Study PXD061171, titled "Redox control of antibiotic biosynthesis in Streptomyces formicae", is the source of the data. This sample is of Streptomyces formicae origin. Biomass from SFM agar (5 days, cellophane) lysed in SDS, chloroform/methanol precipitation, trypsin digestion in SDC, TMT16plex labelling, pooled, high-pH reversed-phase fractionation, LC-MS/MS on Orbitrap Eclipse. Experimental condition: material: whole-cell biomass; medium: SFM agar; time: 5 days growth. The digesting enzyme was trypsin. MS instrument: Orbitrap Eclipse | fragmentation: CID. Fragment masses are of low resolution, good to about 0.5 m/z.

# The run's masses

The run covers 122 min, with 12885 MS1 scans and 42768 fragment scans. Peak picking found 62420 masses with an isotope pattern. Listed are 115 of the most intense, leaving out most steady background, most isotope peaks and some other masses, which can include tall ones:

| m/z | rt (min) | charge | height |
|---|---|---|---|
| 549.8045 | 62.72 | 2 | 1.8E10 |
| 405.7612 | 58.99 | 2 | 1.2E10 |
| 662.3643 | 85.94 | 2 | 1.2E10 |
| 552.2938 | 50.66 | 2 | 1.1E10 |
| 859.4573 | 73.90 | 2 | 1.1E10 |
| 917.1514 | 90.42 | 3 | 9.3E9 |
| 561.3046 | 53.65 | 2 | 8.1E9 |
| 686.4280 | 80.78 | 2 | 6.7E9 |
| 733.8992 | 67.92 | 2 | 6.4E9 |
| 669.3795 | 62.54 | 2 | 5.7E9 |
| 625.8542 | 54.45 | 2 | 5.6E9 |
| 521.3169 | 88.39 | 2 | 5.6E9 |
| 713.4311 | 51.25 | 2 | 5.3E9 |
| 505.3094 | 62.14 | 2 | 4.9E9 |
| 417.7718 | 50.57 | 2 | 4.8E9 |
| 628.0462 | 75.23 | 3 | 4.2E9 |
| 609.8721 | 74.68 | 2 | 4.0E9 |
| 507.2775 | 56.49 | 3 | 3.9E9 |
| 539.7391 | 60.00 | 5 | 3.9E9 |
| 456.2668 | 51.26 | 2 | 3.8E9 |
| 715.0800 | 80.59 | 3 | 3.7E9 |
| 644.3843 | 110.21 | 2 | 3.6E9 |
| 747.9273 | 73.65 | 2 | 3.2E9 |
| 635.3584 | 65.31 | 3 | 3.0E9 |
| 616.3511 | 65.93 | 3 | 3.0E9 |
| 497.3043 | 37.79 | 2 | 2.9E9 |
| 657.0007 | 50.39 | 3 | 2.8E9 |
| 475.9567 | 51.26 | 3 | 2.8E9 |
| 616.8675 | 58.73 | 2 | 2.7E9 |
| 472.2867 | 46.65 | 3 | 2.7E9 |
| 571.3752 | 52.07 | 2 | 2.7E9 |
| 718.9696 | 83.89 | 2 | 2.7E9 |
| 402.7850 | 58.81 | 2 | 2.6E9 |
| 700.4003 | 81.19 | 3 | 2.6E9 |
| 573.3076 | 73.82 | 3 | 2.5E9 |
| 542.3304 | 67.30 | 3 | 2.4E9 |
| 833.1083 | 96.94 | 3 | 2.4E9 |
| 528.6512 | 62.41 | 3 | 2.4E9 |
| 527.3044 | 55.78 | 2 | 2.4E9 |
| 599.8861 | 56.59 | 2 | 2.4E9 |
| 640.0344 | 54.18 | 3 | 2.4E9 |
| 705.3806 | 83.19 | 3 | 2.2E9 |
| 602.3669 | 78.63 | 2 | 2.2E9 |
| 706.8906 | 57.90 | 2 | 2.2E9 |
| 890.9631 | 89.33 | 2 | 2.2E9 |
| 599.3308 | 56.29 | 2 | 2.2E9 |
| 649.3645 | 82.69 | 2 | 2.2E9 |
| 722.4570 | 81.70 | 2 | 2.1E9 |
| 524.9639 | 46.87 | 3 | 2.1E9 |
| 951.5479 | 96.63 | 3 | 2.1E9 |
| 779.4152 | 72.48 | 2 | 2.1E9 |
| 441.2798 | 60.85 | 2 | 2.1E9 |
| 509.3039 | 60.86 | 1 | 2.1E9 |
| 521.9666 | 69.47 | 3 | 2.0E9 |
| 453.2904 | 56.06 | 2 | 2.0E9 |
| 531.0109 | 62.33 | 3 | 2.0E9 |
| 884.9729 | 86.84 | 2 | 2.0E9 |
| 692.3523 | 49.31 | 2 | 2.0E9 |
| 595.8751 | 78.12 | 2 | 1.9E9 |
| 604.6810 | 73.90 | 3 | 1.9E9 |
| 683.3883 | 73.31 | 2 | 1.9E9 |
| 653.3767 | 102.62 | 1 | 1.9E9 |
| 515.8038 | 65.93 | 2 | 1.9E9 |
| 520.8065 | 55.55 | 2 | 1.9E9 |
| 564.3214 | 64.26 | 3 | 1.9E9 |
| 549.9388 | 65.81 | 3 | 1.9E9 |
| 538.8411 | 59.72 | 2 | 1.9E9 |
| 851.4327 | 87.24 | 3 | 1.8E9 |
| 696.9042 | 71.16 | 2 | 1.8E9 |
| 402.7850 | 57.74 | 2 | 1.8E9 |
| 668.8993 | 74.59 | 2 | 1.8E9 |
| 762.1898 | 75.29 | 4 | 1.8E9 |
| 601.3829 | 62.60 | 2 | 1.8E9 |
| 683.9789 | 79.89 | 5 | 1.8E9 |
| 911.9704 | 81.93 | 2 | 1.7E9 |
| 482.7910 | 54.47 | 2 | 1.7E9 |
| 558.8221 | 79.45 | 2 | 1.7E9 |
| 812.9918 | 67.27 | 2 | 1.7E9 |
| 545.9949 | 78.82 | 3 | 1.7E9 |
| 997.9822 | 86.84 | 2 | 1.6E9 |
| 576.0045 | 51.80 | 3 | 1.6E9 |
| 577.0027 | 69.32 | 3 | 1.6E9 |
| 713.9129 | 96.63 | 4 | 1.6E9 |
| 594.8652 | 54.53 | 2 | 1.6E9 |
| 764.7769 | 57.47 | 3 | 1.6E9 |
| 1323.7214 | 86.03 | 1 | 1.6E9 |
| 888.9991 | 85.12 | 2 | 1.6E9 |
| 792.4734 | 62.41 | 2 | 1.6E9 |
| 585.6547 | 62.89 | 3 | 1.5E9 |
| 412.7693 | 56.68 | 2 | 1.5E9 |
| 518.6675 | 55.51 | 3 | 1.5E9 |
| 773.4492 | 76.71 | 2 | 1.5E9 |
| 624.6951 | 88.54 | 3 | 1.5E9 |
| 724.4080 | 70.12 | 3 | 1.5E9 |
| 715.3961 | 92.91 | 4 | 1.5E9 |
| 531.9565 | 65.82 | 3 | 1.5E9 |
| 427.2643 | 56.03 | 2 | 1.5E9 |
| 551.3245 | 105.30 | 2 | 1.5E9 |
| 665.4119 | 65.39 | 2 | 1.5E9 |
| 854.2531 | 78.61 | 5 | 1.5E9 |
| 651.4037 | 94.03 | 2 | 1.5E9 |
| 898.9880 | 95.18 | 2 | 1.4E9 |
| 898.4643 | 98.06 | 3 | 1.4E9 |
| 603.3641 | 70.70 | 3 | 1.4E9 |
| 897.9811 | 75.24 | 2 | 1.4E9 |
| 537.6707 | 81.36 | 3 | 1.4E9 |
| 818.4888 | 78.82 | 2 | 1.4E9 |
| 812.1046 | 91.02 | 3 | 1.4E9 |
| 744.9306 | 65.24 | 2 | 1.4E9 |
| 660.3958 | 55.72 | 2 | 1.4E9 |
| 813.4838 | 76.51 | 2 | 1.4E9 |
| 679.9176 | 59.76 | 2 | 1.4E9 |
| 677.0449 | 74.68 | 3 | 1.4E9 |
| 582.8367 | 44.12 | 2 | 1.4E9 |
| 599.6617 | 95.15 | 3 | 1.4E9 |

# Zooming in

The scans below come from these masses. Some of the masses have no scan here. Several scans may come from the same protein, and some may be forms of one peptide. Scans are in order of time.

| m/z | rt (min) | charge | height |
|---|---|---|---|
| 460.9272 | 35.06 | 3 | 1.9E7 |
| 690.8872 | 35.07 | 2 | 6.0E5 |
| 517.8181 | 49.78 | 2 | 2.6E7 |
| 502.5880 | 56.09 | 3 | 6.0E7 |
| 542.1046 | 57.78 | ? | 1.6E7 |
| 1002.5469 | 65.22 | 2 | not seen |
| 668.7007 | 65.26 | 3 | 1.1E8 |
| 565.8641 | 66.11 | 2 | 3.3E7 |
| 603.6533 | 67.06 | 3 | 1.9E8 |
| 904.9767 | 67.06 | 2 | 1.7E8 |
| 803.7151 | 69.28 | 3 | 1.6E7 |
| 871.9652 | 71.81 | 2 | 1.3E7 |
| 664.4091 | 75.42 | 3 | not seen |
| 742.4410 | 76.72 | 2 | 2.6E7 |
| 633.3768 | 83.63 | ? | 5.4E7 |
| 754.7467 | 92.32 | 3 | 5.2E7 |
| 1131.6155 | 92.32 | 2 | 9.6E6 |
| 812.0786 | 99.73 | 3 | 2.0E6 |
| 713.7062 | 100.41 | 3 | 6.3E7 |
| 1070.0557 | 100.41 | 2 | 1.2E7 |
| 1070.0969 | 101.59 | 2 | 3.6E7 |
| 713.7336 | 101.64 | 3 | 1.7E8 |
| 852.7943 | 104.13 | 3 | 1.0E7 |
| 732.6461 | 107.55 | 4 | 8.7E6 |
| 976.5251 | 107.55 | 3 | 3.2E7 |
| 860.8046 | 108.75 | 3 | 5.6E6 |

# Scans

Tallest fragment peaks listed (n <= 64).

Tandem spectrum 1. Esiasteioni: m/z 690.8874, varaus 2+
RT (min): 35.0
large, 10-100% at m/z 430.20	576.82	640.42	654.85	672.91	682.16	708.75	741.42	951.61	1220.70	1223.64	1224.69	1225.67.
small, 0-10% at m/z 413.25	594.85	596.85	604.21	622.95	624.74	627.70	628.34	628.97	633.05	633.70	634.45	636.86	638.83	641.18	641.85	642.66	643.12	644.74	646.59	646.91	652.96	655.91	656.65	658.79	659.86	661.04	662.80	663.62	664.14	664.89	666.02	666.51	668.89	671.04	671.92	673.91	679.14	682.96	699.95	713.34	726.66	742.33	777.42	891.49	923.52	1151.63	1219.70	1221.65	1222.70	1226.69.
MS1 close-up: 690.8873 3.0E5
Peak labels: 430.20 = y4, 640.42 = y6 +PL, 777.42 = y7 +H, 891.49 = y8 +N, 741.42 = b4, 951.61 = b6 +PL, 413.25 = y4-NH3, 713.34 = a4, 682.16 = precursor-H2O^2, 742.33 = b4 M+1
Match: [TMTpro]-GQNHPLPGTR
Confidence: 90%
Lower-ranked matches: nothing close

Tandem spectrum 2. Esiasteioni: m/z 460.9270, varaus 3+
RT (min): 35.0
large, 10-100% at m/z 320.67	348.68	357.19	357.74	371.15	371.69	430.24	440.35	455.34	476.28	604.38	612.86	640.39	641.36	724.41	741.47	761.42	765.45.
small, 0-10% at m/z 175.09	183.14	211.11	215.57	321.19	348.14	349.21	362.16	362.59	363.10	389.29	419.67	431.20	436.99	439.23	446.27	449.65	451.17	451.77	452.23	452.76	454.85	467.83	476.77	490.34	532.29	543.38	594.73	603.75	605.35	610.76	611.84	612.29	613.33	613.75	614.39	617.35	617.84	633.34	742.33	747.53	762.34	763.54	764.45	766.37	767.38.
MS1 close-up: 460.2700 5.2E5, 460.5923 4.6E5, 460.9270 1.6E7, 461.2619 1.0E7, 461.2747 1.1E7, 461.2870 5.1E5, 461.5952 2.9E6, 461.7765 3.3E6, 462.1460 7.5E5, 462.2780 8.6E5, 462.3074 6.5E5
Same neutral mass as scan 1, in a different charge state and at about the same time. Shared peaks include that scan's b4, y4 and y6.
Peak labels: 175.09 = y1 +R, 430.24 = y4 +PGT, 543.38 = y5 +L, 640.39 = y6 +P, 320.67 = y6^2, 389.29 = y7^2 +H, 446.27 = y8^2 +N, 490.34 = b2 +[TMTpro]-GQ, 604.38 = b3 +N, 741.47 = b4 +H, 371.15 = b4^2, 419.67 = b5^2 +P, 476.28 = b6^2 +L, 724.41 = b4-NH3, 455.34 = precursor-H2O^3, 431.20 = y4 M+1, 605.35 = b3 M+1, 641.36 = y6 M+1, 742.33 = b4 M+1
Match: [TMTpro]-GQNHPLPGTR
Confidence: 99%
Lower-ranked matches: nothing close

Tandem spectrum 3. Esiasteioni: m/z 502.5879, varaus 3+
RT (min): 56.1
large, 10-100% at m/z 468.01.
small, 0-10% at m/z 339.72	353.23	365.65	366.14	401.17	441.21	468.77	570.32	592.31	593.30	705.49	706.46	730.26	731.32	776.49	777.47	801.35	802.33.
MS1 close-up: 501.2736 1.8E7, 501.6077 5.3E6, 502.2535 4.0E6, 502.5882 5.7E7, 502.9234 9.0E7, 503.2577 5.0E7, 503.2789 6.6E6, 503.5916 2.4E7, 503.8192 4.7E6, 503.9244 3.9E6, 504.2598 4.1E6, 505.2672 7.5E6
Peak labels: 570.32 = y4, 730.26 = y5 +C[Carbamidomethyl], 801.35 = y6 +A, 401.17 = y6^2, 592.31 = b2 +[TMTpro]-TW, 705.49 = b3 +L, 776.49 = b4 +A, 593.30 = b2 M+1, 731.32 = y5 M+1, 777.47 = b4 M+1
Match: [TMTpro]-TWLAC[Carbamidomethyl]EEHR
Confidence: 90%
Lower-ranked matches: nothing close

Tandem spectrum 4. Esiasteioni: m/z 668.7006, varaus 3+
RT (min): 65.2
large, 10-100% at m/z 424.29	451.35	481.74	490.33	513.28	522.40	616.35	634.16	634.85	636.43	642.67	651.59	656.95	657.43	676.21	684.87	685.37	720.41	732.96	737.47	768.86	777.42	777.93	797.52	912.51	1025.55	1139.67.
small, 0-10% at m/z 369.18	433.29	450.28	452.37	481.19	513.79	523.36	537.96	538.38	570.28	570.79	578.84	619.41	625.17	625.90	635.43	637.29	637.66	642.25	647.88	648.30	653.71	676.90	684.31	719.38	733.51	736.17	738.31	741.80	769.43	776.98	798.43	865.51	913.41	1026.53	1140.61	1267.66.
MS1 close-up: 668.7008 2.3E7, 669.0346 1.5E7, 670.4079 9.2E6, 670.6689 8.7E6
Peak labels: 451.35 = y1 +K[TMTpro], 522.40 = y2 +A, 636.43 = y3 +N, 737.47 = y4 +T, 865.51 = y5 +Q, 490.33 = y6^2 +N, 684.31 = b3 +[TMTpro]-SYE, 797.52 = b4 +I, 912.51 = b5 +D, 1025.55 = b6 +L, 513.28 = b6^2, 1139.67 = b7 +N, 570.28 = b7^2, 1267.66 = b8 +Q, 634.16 = b8^2, 684.87 = b9^2 +T, 741.80 = b10^2 +N, 777.42 = b11^2 +A, 619.41 = y3-NH3, 719.38 = y4-H2O, 720.41 = y4-NH3, 732.96 = b10-H2O^2, 433.29 = y1-H2O or y5^2, 452.37 = y1 M+1, 523.36 = y2 M+1, 637.29 = y3 M+1, 738.31 = y4 M+1, 798.43 = b4 M+1, 913.41 = b5 M+1, 1026.53 = b6 M+1, 1140.61 = b7 M+1
Match: [TMTpro]-SYEIDLNQTNAK[TMTpro]
Confidence: 99%
Lower-ranked matches: nothing close

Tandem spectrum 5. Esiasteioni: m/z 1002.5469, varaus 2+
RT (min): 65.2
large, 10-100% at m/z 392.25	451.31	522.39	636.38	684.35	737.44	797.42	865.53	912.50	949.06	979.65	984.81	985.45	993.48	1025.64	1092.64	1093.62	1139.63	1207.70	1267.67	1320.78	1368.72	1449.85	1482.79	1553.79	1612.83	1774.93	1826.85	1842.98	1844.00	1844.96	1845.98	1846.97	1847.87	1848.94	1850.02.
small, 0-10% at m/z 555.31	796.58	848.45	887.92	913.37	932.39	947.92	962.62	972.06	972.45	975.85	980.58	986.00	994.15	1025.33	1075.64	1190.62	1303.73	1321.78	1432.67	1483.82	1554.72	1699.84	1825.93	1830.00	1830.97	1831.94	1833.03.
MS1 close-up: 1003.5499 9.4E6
Same neutral mass as scan 4, in a different charge state and at about the same time. The peaks in common include that scan's b6, b7, b8, y1, y2, y3, y4 and y5.
Peak labels: 451.31 = y1 +K[TMTpro], 522.39 = y2 +A, 636.38 = y3 +N, 737.44 = y4 +T, 865.53 = y5 +Q, 979.65 = y6 +N, 1092.64 = y7 +L, 1207.70 = y8 +D, 1320.78 = y9 +I, 1449.85 = y10 +E, 1612.83 = y11 +Y, 392.25 = b1 +[TMTpro]-S, 555.31 = b2 +Y, 684.35 = b3 +E, 797.42 = b4 +I, 912.50 = b5 +D, 1025.64 = b6 +L, 1139.63 = b7 +N, 1267.67 = b8 +Q, 1368.72 = b9 +T, 1482.79 = b10 +N, 1553.79 = b11 +A, 848.45 = y5-NH3, 962.62 = y6-NH3, 1075.64 = y7-NH3, 1190.62 = y8-NH3, 1303.73 = y9-NH3, 1432.67 = y10-NH3, 993.48 = precursor-H2O^2, 913.37 = b5 M+1, 980.58 = y6 M+1, 1093.62 = y7 M+1, 1321.78 = y9 M+1, 1483.82 = b10 M+1, 1554.72 = b11 M+1
Match: [TMTpro]-SYEIDLNQTNAK[TMTpro]
Confidence: 99%
Lower-ranked matches: nothing close

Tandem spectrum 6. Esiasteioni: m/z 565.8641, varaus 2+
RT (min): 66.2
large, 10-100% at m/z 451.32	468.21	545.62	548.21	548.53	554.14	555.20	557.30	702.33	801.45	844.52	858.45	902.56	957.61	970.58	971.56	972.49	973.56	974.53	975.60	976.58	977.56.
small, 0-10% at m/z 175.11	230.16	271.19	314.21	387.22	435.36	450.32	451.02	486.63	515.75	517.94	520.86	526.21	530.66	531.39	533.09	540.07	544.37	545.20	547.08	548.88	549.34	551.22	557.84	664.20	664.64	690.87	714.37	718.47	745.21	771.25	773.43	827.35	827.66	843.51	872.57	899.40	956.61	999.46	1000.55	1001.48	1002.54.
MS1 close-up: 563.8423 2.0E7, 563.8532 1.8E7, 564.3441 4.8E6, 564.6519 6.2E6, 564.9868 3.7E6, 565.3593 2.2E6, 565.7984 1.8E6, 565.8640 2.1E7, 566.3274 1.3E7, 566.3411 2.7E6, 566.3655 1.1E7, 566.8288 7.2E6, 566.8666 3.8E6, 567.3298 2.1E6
Peak labels: 175.11 = y1 +R, 387.22 = y3 +VL, 843.51 = b6, 956.61 = b7 +L, 271.19 = y2-NH3
Match: [TMTpro]-PATGLVLR
Confidence: 55%
Lower-ranked matches: [TMTpro]-APTGLVLR (5%)
Another sequence also explains some of the peaks.

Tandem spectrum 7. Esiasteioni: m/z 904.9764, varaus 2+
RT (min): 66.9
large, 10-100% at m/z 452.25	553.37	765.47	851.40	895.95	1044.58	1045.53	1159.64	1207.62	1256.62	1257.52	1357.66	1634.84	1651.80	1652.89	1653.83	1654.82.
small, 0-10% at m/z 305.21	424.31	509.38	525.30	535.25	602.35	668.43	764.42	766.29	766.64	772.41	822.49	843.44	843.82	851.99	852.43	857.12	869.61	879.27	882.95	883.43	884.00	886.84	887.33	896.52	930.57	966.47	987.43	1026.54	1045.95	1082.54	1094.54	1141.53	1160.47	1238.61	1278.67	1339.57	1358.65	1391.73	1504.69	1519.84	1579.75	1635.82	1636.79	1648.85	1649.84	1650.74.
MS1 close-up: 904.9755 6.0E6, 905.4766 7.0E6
Peak labels: 602.35 = y5, 772.41 = y7 +GI, 843.44 = y8 +A, 1044.58 = y11 +GGS, 1159.64 = y12 +D, 1256.62 = y13 +P, 1357.66 = y14 +T, 452.25 = b1 +[TMTpro]-F, 553.37 = b2 +T, 765.47 = b4 +PD, 822.49 = b5 +G, 966.47 = b7 +GS, 1094.54 = b9 +AG, 1207.62 = b10 +I, 1278.67 = b11 +A, 1391.73 = b12 +L, 1519.84 = b13 +Q, 1634.84 = b14 +D, 1026.54 = y11-H2O, 1141.53 = y12-H2O, 1238.61 = y13-H2O, 1339.57 = y14-H2O, 535.25 = b2-H2O, 424.31 = a1, 525.30 = a2, 851.40 = a6, 895.95 = precursor-H2O^2, 766.29 = b4 M+1, 1045.53 = y11 M+1, 1160.47 = y12 M+1, 1257.52 = y13 M+1, 1358.65 = y14 M+1, 1635.82 = b14 M+1
Match: [TMTpro]-FTPDGGSAGIALQDR
Confidence: 99%
Lower-ranked matches: nothing close

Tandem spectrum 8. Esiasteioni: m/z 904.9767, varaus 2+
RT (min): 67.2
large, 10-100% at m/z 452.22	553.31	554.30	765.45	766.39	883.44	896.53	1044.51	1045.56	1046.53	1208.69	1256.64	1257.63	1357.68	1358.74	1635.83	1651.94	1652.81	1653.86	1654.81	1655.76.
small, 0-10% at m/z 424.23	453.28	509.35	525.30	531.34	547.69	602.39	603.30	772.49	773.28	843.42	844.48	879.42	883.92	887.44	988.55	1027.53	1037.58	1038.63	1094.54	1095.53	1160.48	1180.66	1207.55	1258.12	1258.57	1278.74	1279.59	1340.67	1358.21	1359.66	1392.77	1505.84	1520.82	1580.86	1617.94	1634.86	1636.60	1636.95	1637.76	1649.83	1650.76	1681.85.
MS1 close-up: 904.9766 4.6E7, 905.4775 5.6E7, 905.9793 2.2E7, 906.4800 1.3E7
Same precursor as scan 7 and at about the same time. Recurring here: that scan's b11, b14, y5, y7, y8, y11, y13 and y14.
Peak labels: 531.34 = y4, 602.39 = y5 +A, 772.49 = y7 +GI, 843.42 = y8 +A, 1044.51 = y11 +GGS, 1256.64 = y13 +PD, 1357.68 = y14 +T, 452.22 = b1 +[TMTpro]-F, 553.31 = b2 +T, 765.45 = b4 +PD, 879.42 = b6 +GG, 1037.58 = b8 +SA, 1094.54 = b9 +G, 1207.55 = b10 +I, 1278.74 = b11 +A, 1634.86 = b14 +LQD, 1027.53 = y11-NH3, 1340.67 = y14-NH3, 1617.94 = b14-NH3, 424.23 = a1, 525.30 = a2, 453.28 = b1 M+1, 554.30 = b2 M+1, 766.39 = b4 M+1
Match: [TMTpro]-FTPDGGSAGIALQDR
Confidence: 99%
Lower-ranked matches: nothing close

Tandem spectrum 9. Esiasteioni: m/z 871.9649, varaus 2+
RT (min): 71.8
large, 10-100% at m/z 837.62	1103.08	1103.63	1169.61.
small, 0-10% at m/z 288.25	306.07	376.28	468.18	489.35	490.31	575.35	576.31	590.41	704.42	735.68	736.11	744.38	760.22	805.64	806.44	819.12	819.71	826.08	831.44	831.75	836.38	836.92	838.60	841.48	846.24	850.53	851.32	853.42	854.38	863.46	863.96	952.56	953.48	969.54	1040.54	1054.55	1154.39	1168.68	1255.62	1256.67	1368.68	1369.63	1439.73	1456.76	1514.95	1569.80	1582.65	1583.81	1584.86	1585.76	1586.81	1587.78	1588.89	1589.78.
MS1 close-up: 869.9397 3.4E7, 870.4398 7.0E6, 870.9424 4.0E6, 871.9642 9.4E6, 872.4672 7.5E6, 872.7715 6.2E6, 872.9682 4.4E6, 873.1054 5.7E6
Peak labels: 288.25 = y2 +LR, 575.35 = y5 +SAE, 376.28 = b1 +[TMTpro]-A, 489.35 = b2 +L, 1168.68 = b8, 1255.62 = b9 +S, 490.31 = b2 M+1, 1256.67 = b9 M+1
Match: [TMTpro]-ALTNTFTDSAELR
Confidence: 90%
Lower-ranked matches: nothing close

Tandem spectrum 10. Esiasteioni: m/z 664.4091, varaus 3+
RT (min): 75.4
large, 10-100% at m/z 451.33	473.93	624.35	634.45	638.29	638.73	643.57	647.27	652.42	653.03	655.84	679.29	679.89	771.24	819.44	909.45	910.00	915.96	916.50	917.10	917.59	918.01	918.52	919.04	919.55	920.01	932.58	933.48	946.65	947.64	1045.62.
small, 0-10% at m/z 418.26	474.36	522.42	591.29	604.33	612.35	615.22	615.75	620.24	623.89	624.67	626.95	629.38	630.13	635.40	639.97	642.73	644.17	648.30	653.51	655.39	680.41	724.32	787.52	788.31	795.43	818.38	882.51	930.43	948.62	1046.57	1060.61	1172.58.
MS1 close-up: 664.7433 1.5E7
Peak labels: 946.65 = y5, 473.93 = y5^2, 679.89 = y9^2, 787.52 = y11^2 +TD, 418.26 = b1 +[TMTpro]-I, 634.45 = b3 +TD, 819.44 = b5 +NA, 932.58 = b6 +L, 1045.62 = b7 +I, 909.45 = b11^2, 635.40 = b3 M+1, 947.64 = y5 M+1, 1046.57 = b7 M+1
Match: [TMTpro]-ITDNALIPLK[TMTpro]ER
Confidence: 60%
Lower-ranked matches: nothing close

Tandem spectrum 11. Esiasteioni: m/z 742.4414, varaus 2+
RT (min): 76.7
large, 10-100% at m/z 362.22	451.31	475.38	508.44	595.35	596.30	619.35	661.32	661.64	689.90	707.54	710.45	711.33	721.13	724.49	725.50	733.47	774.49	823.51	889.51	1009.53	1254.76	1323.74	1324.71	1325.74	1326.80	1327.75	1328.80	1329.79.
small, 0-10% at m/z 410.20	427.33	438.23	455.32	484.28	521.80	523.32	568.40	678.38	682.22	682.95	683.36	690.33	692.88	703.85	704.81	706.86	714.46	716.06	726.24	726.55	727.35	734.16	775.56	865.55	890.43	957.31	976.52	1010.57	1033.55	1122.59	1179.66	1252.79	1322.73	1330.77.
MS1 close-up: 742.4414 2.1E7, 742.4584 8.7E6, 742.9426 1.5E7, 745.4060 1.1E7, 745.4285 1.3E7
Peak labels: 451.31 = y1 +K[TMTpro], 508.44 = y2 +G, 595.35 = y3 +S, 710.45 = y4 +D, 823.51 = y5 +I, 1009.53 = y6 +W, 1122.59 = y7 +L, 362.22 = b1 +[TMTpro]-G, 475.38 = b2 +L, 661.32 = b3 +W, 774.49 = b4 +I, 889.51 = b5 +D, 976.52 = b6 +S, 1033.55 = b7 +G, 733.47 = precursor-H2O^2, 596.30 = y3 M+1, 711.33 = y4 M+1, 775.56 = b4 M+1, 890.43 = b5 M+1, 1010.57 = y6 M+1
Match: [TMTpro]-GLWIDSGK[TMTpro]
Confidence: 99%
Lower-ranked matches: nothing close

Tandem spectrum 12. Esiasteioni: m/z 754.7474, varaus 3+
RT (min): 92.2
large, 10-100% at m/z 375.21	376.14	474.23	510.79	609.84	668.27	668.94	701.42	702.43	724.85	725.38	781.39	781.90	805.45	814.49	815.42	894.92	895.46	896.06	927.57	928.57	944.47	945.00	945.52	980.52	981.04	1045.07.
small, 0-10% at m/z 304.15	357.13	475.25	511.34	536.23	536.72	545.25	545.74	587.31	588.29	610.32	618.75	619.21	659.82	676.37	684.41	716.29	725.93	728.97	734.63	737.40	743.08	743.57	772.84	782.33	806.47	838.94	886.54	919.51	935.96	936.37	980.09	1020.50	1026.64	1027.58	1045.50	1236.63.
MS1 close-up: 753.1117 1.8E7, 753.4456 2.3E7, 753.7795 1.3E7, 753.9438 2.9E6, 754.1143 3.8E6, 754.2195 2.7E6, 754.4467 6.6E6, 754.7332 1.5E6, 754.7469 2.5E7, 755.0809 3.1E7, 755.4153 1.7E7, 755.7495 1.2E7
Peak labels: 304.15 = y2 +ER, 375.21 = y3 +A, 474.23 = y4 +V, 587.31 = y5 +I, 701.42 = y6 +N, 814.49 = y7 +L, 927.57 = y8 +L, 1026.64 = y9 +V, 676.37 = b4, 805.45 = b5 +E, 919.51 = b7 +GG, 1020.50 = b8 +T, 510.79 = b8^2, 1236.63 = b10 +SE, 618.75 = b10^2, 668.27 = b11^2 +V, 725.38 = b12^2 +L, 781.90 = b13^2 +L, 838.94 = b14^2 +N, 895.46 = b15^2 +I, 945.00 = b16^2 +V, 980.52 = b17^2 +A, 357.13 = y3-H2O, 684.41 = y6-NH3, 609.84 = b10-H2O^2, 376.14 = y3 M+1, 475.25 = y4 M+1, 702.43 = y6 M+1, 806.47 = b5 M+1, 815.42 = y7 M+1
Match: [TMTpro]-GNSIEGGTSEVLLNIVAER
Confidence: 99%
Lower-ranked matches: nothing close

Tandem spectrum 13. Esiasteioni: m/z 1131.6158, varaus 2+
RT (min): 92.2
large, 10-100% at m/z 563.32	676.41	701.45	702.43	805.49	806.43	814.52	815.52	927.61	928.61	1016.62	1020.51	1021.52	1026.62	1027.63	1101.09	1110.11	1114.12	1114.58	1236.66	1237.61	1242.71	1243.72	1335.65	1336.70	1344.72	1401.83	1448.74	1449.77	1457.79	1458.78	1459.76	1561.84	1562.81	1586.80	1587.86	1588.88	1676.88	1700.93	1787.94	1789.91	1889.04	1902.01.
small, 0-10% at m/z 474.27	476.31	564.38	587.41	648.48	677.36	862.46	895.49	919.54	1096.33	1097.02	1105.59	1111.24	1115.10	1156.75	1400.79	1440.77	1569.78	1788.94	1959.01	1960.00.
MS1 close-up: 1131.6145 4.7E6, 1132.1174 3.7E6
The same neutral mass as scan 12, at another charge and at about the same time. Recurring here: scan 12's b8, b10, y4, y5, y6, y7, y8 and y9.
Peak labels: 474.27 = y4, 587.41 = y5 +I, 701.45 = y6 +N, 814.52 = y7 +L, 927.61 = y8 +L, 1026.62 = y9 +V, 1242.71 = y11 +SE, 1400.79 = y13 +GT, 1457.79 = y14 +G, 1586.80 = y15 +E, 476.31 = b2 +[TMTpro]-GN, 563.32 = b3 +S, 676.41 = b4 +I, 805.49 = b5 +E, 862.46 = b6 +G, 919.54 = b7 +G, 1020.51 = b8 +T, 1236.66 = b10 +SE, 1335.65 = b11 +V, 1448.74 = b12 +L, 1561.84 = b13 +L, 1959.01 = b17, 1440.77 = y14-NH3, 1569.78 = y15-NH3, 648.48 = a4, 564.38 = b3 M+1, 677.36 = b4 M+1, 702.43 = y6 M+1, 806.43 = b5 M+1, 1021.52 = b8 M+1, 1237.61 = b10 M+1, 1960.00 = b17 M+1
Match: [TMTpro]-GNSIEGGTSEVLLNIVAER
Confidence: 99%
Lower-ranked matches: nothing close

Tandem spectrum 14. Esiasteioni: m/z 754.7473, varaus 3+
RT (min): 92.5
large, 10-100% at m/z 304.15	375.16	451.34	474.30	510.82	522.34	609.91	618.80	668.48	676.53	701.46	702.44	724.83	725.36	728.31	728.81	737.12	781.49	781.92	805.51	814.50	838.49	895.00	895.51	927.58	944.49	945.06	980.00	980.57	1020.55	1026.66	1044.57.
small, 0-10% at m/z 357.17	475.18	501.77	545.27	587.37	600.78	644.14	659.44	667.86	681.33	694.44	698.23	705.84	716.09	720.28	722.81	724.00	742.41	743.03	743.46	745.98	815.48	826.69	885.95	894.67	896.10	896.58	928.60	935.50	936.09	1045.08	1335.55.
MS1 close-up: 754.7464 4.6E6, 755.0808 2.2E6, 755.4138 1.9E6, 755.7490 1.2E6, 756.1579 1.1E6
Same precursor as scan 12 and at about the same time. Shared peaks include scan 12's y2, y3, y4, y5, y6, y7, y8 and y9.
Peak labels: 304.15 = y2 +ER, 375.16 = y3 +A, 474.30 = y4 +V, 587.37 = y5 +I, 701.46 = y6 +N, 814.50 = y7 +L, 927.58 = y8 +L, 1026.66 = y9 +V, 676.53 = b4, 805.51 = b5 +E, 1020.55 = b8 +GGT, 510.82 = b8^2, 618.80 = b10^2 +SE, 1335.55 = b11 +V, 668.48 = b11^2, 724.83 = b12^2 +L, 781.49 = b13^2 +L, 838.49 = b14^2 +N, 895.00 = b15^2 +I, 944.49 = b16^2 +V, 980.00 = b17^2 +A, 1044.57 = b18^2 +E, 357.17 = y3-H2O, 609.91 = b10-H2O^2, 716.09 = b12-H2O^2, 935.50 = b16-H2O^2, 475.18 = y4 M+1, 702.44 = y6 M+1, 815.48 = y7 M+1, 928.60 = y8 M+1
Match: [TMTpro]-GNSIEGGTSEVLLNIVAER
Confidence: 99%
Lower-ranked matches: nothing close

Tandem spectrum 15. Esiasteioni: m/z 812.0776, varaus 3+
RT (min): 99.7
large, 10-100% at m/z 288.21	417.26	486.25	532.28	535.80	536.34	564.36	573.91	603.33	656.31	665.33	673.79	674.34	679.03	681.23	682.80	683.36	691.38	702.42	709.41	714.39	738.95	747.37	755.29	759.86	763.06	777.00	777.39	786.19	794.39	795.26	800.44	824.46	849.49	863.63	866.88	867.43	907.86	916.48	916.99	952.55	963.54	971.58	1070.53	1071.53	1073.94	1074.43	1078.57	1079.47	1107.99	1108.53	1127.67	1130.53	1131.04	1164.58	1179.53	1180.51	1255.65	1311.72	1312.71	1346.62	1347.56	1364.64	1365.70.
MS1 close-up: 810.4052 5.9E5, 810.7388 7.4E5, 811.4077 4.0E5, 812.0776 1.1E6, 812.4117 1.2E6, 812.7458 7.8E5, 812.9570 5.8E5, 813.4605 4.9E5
Peak labels: 288.21 = y2 +LR, 417.26 = y3 +E, 532.28 = y4 +D, 603.33 = y5 +A, 702.42 = y6 +V, 849.49 = y7 +F, 963.54 = y8 +N, 1078.57 = y9 +D, 1179.53 = y10 +T, 1364.64 = y12 +GQ, 682.80 = y12^2, 863.63 = y15^2 +DFV, 709.41 = b4, 824.46 = b5 +D, 971.58 = b6 +F, 1070.53 = b7 +V, 1127.67 = b8 +G, 564.36 = b8^2, 1255.65 = b9 +Q, 679.03 = b10^2 +T, 866.88 = b13^2 +DNF, 916.48 = b14^2 +V, 1073.94 = b17^2 +ADE, 1131.04 = b18^2 +L, 1346.62 = y12-H2O, 673.79 = y12-H2O^2, 691.38 = b4-H2O, 1071.53 = b7 M+1, 1079.47 = y9 M+1, 1180.51 = y10 M+1, 1347.56 = y12-H2O M+1, 1365.70 = y12 M+1
Match: [TMTpro]-SFAVDFVGQTDNFVADELR
Confidence: 99%
Lower-ranked matches: nothing close

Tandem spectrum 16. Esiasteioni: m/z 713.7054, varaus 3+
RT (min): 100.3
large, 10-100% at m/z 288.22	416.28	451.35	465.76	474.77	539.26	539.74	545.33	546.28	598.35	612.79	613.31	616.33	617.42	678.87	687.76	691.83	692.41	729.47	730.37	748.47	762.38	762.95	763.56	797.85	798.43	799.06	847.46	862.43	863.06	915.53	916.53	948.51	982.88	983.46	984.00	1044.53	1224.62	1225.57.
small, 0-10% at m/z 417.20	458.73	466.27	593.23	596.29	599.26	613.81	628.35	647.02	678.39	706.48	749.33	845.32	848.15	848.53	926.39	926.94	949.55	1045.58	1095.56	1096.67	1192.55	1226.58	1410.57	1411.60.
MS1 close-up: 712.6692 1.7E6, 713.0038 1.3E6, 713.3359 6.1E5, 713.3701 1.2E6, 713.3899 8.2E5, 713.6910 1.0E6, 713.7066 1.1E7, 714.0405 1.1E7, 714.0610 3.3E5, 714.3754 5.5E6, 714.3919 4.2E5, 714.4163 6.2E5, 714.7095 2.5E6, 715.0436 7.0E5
Peak labels: 288.22 = y2 +LR, 416.28 = y3 +Q, 545.33 = y4 +E, 616.33 = y5 +A, 729.47 = y6 +L, 915.53 = y7 +W, 458.73 = y7^2, 1044.53 = y8 +E, 596.29 = y9^2 +F, 647.02 = y10^2 +T, 748.47 = b4, 847.46 = b5 +V, 948.51 = b6 +T, 474.77 = b6^2, 1095.56 = b7 +F, 1224.62 = b8 +E, 612.79 = b8^2, 1410.57 = b9 +W, 762.38 = b10^2 +L, 797.85 = b11^2 +A, 862.43 = b12^2 +E, 926.94 = b13^2 +Q, 983.46 = b14^2 +L, 598.35 = y5-H2O, 539.26 = b7-H2O^2, 417.20 = y3 M+1, 546.28 = y4 M+1, 617.42 = y5 M+1, 749.33 = b4 M+1, 916.53 = y7 M+1, 949.55 = b6 M+1, 1045.58 = y8 M+1, 1411.60 = b9 M+1
Match: [TMTpro]-GQEEVTFEWLAEQLR
Confidence: 99%
Lower-ranked matches: nothing close

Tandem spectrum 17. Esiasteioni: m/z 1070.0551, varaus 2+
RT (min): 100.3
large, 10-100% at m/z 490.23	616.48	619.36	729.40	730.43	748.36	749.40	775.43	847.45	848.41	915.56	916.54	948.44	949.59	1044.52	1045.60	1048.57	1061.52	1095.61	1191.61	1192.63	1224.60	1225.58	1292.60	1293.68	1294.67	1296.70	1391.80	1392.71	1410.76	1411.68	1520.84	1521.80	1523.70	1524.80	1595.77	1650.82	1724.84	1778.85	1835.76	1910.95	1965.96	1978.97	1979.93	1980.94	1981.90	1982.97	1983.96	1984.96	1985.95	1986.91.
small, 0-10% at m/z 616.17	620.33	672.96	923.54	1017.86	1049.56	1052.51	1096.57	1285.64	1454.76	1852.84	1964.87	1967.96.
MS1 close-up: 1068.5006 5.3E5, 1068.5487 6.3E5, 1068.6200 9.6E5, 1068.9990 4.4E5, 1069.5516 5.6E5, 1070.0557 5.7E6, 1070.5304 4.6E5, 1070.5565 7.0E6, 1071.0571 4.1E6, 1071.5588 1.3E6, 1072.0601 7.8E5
Same neutral mass as scan 16, in a different charge state and at about the same time. Shared peaks include scan 16's b6, b7, b8, b9, y5, y6, y7 and y8.
Peak labels: 616.48 = y5, 729.40 = y6 +L, 915.56 = y7 +W, 1044.52 = y8 +E, 1191.61 = y9 +F, 1292.60 = y10 +T, 1391.80 = y11 +V, 1520.84 = y12 +E, 490.23 = b2 +[TMTpro]-GQ, 619.36 = b3 +E, 748.36 = b4 +E, 847.45 = b5 +V, 948.44 = b6 +T, 1095.61 = b7 +F, 1224.60 = b8 +E, 1410.76 = b9 +W, 1523.70 = b10 +L, 1964.87 = b14, 1392.71 = b9-H2O, 620.33 = b3 M+1, 749.40 = b4 M+1, 848.41 = b5 M+1, 1096.57 = b7 M+1, 1225.58 = b8 M+1
Match: [TMTpro]-GQEEVTFEWLAEQLR
Confidence: 99%
Lower-ranked matches: nothing close

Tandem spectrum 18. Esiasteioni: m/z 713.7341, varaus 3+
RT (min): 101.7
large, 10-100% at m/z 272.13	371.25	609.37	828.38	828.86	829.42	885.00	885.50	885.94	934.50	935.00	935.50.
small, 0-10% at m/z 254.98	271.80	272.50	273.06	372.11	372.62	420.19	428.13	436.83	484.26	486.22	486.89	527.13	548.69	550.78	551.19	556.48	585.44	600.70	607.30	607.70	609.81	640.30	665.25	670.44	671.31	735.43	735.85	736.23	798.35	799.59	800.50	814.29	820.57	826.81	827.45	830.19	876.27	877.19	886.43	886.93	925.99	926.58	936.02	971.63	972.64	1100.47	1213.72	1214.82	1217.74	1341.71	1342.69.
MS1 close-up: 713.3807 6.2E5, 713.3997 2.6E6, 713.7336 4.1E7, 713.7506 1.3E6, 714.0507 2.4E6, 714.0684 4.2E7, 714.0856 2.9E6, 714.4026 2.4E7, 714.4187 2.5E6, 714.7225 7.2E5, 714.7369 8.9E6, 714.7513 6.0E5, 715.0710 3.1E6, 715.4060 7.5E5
Peak labels: 272.13 = y2 +PR, 371.25 = y3 +V, 484.26 = y4 +L, 670.44 = y5 +W, 798.35 = y6 +Q, 926.58 = y7 +Q, 436.83 = b6^2, 971.63 = b7 +V, 550.78 = b8^2 +E, 1213.72 = b9 +L, 607.30 = b9^2, 1341.71 = b10 +Q, 735.43 = b11^2 +Q, 828.86 = b12^2 +W, 885.00 = b13^2 +L, 935.00 = b14^2 +V, 372.11 = y3 M+1, 1214.82 = b9 M+1, 1342.69 = b10 M+1
Match: [TMTpro]-DPAGNLVELQQWLVPR
Confidence: 90%
Lower-ranked matches: nothing close

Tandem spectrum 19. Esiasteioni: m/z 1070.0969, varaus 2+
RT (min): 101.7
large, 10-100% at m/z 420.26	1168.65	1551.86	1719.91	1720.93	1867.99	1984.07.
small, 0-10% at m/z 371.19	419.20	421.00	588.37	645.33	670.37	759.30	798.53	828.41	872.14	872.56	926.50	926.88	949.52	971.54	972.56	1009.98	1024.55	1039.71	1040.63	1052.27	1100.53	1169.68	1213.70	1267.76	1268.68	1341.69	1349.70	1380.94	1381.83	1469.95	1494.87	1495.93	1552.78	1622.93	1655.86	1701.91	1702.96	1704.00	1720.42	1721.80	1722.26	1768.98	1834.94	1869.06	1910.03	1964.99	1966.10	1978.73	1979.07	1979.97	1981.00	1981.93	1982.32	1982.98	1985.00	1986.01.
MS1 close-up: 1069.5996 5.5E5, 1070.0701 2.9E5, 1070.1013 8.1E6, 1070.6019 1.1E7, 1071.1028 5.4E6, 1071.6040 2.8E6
The same neutral mass as scan 18, at another charge and at about the same time. The peaks in common include scan 18's b7, b9, b10, y5, y6 and y7.
Peak labels: 670.37 = y5, 798.53 = y6 +Q, 926.50 = y7 +Q, 1039.71 = y8 +L, 1168.65 = y9 +E, 1267.76 = y10 +V, 1380.94 = y11 +L, 1494.87 = y12 +N, 1551.86 = y13 +G, 1719.91 = y15 +PA, 420.26 = b1 +[TMTpro]-D, 588.37 = b3 +PA, 645.33 = b4 +G, 759.30 = b5 +N, 872.56 = b6 +L, 971.54 = b7 +V, 1100.53 = b8 +E, 1213.70 = b9 +L, 1341.69 = b10 +Q, 1469.95 = b11 +Q, 1655.86 = b12 +W, 1768.98 = b13 +L, 1867.99 = b14 +V, 1701.91 = y15-H2O, 1702.96 = y15-NH3, 972.56 = b7 M+1, 1040.63 = y8 M+1, 1169.68 = y9 M+1, 1268.68 = y10 M+1, 1381.83 = y11 M+1, 1495.93 = y12 M+1, 1552.78 = y13 M+1, 1704.00 = y15-NH3 M+1, 1869.06 = b14 M+1
Match: [TMTpro]-DPAGNLVELQQWLVPR
Confidence: 99%
Lower-ranked matches: nothing close

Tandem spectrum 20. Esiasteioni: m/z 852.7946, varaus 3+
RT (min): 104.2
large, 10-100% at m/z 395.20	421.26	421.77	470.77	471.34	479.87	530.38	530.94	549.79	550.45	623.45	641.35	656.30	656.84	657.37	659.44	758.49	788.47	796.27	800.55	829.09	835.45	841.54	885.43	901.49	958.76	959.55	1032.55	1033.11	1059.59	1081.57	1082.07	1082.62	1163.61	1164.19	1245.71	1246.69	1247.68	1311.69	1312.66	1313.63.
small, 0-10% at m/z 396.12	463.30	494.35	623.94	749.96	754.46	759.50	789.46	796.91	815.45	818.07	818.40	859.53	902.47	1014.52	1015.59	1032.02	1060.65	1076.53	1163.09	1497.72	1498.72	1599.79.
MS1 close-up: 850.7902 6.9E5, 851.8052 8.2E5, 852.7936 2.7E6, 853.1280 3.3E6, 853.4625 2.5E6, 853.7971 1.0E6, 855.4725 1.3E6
Peak labels: 395.20 = y3 +YGR, 494.35 = y4 +V, 641.35 = y5 +F, 788.47 = y6 +M[Oxidation], 901.49 = y7 +L, 1014.52 = y8 +L, 1311.69 = y11 +PAE, 656.84 = y11^2, 1497.72 = y13 +GE, 463.30 = b2 +[TMTpro]-GT, 659.44 = b4 +PV, 758.49 = b5 +V, 859.53 = b6 +T, 479.87 = b7^2 +V, 1059.59 = b8 +T, 530.38 = b8^2, 1245.71 = b10 +GE, 623.45 = b10^2, 885.43 = b15^2, 958.76 = b16^2 +M[Oxidation], 1032.55 = b17^2 +F, 1082.07 = b18^2 +V, 1163.61 = b19^2 +Y, 841.54 = b6-H2O, 396.12 = y3 M+1, 759.50 = b5 M+1, 902.47 = y7 M+1, 1060.65 = b8 M+1, 1246.69 = b10 M+1
Match: [TMTpro]-GTPVVTVTGEPAELLM[Oxidation]FVYGR
Confidence: 99%
Lower-ranked matches: nothing close

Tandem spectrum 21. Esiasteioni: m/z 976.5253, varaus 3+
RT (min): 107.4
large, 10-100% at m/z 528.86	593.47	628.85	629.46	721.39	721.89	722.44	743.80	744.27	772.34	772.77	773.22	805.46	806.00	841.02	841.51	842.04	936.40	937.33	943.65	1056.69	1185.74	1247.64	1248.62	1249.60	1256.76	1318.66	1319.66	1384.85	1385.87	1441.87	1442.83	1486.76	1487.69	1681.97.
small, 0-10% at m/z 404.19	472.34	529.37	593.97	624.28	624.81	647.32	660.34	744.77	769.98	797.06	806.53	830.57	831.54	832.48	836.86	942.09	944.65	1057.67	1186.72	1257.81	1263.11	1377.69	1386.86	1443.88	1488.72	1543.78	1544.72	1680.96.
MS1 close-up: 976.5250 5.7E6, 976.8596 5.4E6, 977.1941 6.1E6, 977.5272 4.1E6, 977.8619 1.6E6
Peak labels: 404.19 = y3 +QTR, 647.32 = y5 +GW, 936.40 = y7 +C[Carbamidomethyl]E, 1247.64 = y10 +PTL, 624.28 = y10^2, 1318.66 = y11 +A, 1486.76 = y13 +PA, 744.27 = y13^2, 1543.78 = y14 +G, 772.34 = y14^2, 836.86 = y15^2 +Q, 830.57 = b5, 943.65 = b6 +L, 472.34 = b6^2, 1056.69 = b7 +L, 528.86 = b7^2, 1185.74 = b8 +E, 1256.76 = b9 +A, 1384.85 = b10 +Q, 1441.87 = b11 +G, 721.39 = b11^2, 769.98 = b12^2 +P, 805.46 = b13^2 +A, 1680.96 = b14 +A, 841.02 = b14^2, 831.54 = b5 M+1, 937.33 = y7 M+1, 944.65 = b6 M+1, 1057.67 = b7 M+1, 1186.72 = b8 M+1, 1248.62 = y10 M+1, 1257.81 = b9 M+1, 1319.66 = y11 M+1, 1385.87 = b10 M+1, 1442.83 = b11 M+1, 1544.72 = y14 M+1, 1681.97 = b14 M+1
Match: [TMTpro]-LLLADLLEAQGPAAPTLC[Carbamidomethyl]EGWQTR
Confidence: 99%
Lower-ranked matches: nothing close

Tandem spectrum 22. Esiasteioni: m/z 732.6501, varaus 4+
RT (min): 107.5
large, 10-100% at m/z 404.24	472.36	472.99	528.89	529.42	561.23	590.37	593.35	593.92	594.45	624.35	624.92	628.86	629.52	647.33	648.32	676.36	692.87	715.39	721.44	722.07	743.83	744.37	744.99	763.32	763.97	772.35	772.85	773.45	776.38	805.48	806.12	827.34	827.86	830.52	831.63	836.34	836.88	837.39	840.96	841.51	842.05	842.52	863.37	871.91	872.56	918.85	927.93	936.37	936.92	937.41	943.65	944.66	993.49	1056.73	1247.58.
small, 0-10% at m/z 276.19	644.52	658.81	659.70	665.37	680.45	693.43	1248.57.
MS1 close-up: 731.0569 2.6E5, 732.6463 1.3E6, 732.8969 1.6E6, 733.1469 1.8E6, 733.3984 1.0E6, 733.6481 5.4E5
The same neutral mass as scan 21, in a different charge state and at about the same time. The peaks in common include that scan's y3, y5, y7, y10, y10^2, y13^2, y14^2 and y15^2.
Peak labels: 276.19 = y2 +TR, 404.24 = y3 +Q, 590.37 = y4 +W, 647.33 = y5 +G, 776.38 = y6 +E, 936.37 = y7 +C[Carbamidomethyl], 1247.58 = y10 +PTL, 624.35 = y10^2, 743.83 = y13^2 +PAA, 772.35 = y14^2 +G, 836.88 = y15^2 +Q, 871.91 = y16^2 +A, 936.92 = y17^2 +E, 644.52 = b3 +[TMTpro]-LLL, 715.39 = b4 +A, 830.52 = b5 +D, 943.65 = b6 +L, 1056.73 = b7 +L, 805.48 = b13^2, 840.96 = b14^2 +A, 648.32 = y5 M+1, 831.63 = b5 M+1, 944.66 = b6 M+1, 1248.57 = y10 M+1
Match: [TMTpro]-LLLADLLEAQGPAAPTLC[Carbamidomethyl]EGWQTR
Confidence: 90%
Lower-ranked matches: nothing close

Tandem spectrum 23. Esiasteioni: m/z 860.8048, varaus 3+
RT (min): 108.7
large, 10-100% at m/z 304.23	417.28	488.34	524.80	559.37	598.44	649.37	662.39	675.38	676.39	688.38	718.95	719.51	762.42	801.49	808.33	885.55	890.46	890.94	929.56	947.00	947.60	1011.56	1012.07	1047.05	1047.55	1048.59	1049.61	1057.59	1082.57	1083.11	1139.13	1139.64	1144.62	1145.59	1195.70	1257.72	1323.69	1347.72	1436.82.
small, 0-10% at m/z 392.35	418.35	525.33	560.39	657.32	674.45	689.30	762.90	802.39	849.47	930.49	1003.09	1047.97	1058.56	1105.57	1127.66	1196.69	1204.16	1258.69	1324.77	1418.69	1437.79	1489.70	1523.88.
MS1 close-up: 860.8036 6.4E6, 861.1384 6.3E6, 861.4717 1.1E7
Peak labels: 304.23 = y2 +ER, 417.28 = y3 +I, 488.34 = y4 +A, 559.37 = y5 +A, 688.38 = y6 +E, 801.49 = y7 +L, 929.56 = y8 +Q, 1057.59 = y9 +Q, 1144.62 = y10 +S, 1257.72 = y11 +L, 392.35 = b1 +[TMTpro]-S, 675.38 = b4 +SPV, 885.55 = b6 +PL, 524.80 = b7^2 +Y, 1195.70 = b8 +F, 598.44 = b8^2, 1323.69 = b9 +Q, 662.39 = b9^2, 1436.82 = b10 +L, 718.95 = b10^2, 1523.88 = b11 +S, 762.42 = b11^2, 890.46 = b13^2 +QQ, 947.00 = b14^2 +L, 1011.56 = b15^2 +E, 1047.05 = b16^2 +A, 1082.57 = b17^2 +A, 1139.13 = b18^2 +I, 1127.66 = y10-NH3, 418.35 = y3 M+1, 560.39 = y5 M+1, 676.39 = b4 M+1, 689.30 = y6 M+1, 802.39 = y7 M+1, 930.49 = y8 M+1, 1058.56 = y9 M+1, 1145.59 = y10 M+1, 1196.69 = b8 M+1, 1258.69 = y11 M+1, 1324.77 = b9 M+1, 1437.79 = b10 M+1
Match: [TMTpro]-SSPVPLYFQLSQQLEAAIER
Confidence: 99%
Lower-ranked matches: nothing close

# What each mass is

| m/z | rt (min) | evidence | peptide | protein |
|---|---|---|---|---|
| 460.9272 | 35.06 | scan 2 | [TMTpro]-GQNHPLPGTR | Putative export associated protein (A0A291Q601) |
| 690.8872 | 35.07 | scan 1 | [TMTpro]-GQNHPLPGTR | Putative export associated protein (A0A291Q601) |
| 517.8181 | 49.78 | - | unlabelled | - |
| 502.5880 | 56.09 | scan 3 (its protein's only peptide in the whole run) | [TMTpro]-TWLAC[Carbamidomethyl]EEHR | Acetone carboxylase (A0A291Q5N7) (rests on one peptide) |
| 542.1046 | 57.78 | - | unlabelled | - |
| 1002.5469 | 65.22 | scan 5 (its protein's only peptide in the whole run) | [TMTpro]-SYEIDLNQTNAK[TMTpro] | Histone protein Lsr2 (A0A291QBT4) (rests on one peptide) |
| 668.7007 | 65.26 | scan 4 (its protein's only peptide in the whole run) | [TMTpro]-SYEIDLNQTNAK[TMTpro] | Histone protein Lsr2 (A0A291QBT4) (rests on one peptide) |
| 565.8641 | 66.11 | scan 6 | [TMTpro]-PATGLVLR (uncertain) | - |
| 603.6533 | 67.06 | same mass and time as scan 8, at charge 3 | [TMTpro]-FTPDGGSAGIALQDR | Putative lyase (A0A291QNL3) |
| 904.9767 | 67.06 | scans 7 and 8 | [TMTpro]-FTPDGGSAGIALQDR | Putative lyase (A0A291QNL3) |
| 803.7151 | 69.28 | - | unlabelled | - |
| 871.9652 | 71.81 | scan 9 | [TMTpro]-ALTNTFTDSAELR | Putative export associated protein (A0A291Q601) |
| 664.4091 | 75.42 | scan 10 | [TMTpro]-ITDNALIPLK[TMTpro]ER (uncertain) | Succinate dehydrogenase iron-sulfur protein (A0A291QFI7), if the peptide is right |
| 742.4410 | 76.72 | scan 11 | [TMTpro]-GLWIDSGK[TMTpro] | Putative export associated protein (A0A291Q601) |
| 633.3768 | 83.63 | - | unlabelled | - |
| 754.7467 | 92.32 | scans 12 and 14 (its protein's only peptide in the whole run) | [TMTpro]-GNSIEGGTSEVLLNIVAER | Acyl-CoA dehydrogenase family protein (A0ABY3WL50) (rests on one peptide) |
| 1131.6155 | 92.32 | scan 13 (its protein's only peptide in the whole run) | [TMTpro]-GNSIEGGTSEVLLNIVAER | Acyl-CoA dehydrogenase family protein (A0ABY3WL50) (rests on one peptide) |
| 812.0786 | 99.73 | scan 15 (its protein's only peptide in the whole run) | [TMTpro]-SFAVDFVGQTDNFVADELR | asparagine synthase (glutamine-hydrolyzing) (A0A291Q0T7) (rests on one peptide) |
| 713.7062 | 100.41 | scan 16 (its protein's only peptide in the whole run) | [TMTpro]-GQEEVTFEWLAEQLR | Uncharacterized protein (A0A291QF52) (rests on one peptide) |
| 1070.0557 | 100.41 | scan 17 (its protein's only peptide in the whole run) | [TMTpro]-GQEEVTFEWLAEQLR | Uncharacterized protein (A0A291QF52) (rests on one peptide) |
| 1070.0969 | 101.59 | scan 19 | [TMTpro]-DPAGNLVELQQWLVPR | Putative lyase (A0A291QNL3) |
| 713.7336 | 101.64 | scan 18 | [TMTpro]-DPAGNLVELQQWLVPR | Putative lyase (A0A291QNL3) |
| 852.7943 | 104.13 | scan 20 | [TMTpro]-GTPVVTVTGEPAELLM[Oxidation]FVYGR | Uncharacterized protein (A0A291Q5P7) |
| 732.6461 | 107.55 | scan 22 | [TMTpro]-LLLADLLEAQGPAAPTLC[Carbamidomethyl]EGWQTR | Uncharacterized protein (A0A291Q5P7) |
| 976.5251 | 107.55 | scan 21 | [TMTpro]-LLLADLLEAQGPAAPTLC[Carbamidomethyl]EGWQTR | Uncharacterized protein (A0A291Q5P7) |
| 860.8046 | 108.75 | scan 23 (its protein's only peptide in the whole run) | [TMTpro]-SSPVPLYFQLSQQLEAAIER | Transcriptional regulator, GntR family (A0A291QJ96) (rests on one peptide) |

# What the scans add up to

- Scans 1, 2, 9 and 11: 3 peptides of Putative export associated protein (KY5_1895c, A0A291Q601). These scans cover residues 8-17 and 517-537 of its 736 residues.
- Scans 7, 8, 18 and 19: 2 peptides of Putative lyase (KY5_8116, A0A291QNL3). These scans cover residues 40-54 and 114-129 of its 130 residues.
- Scans 20, 21 and 22: 2 peptides of Uncharacterized protein (KY5_2021, A0A291Q5P7). These scans cover residues 10-33 and 165-185 of its 211 residues.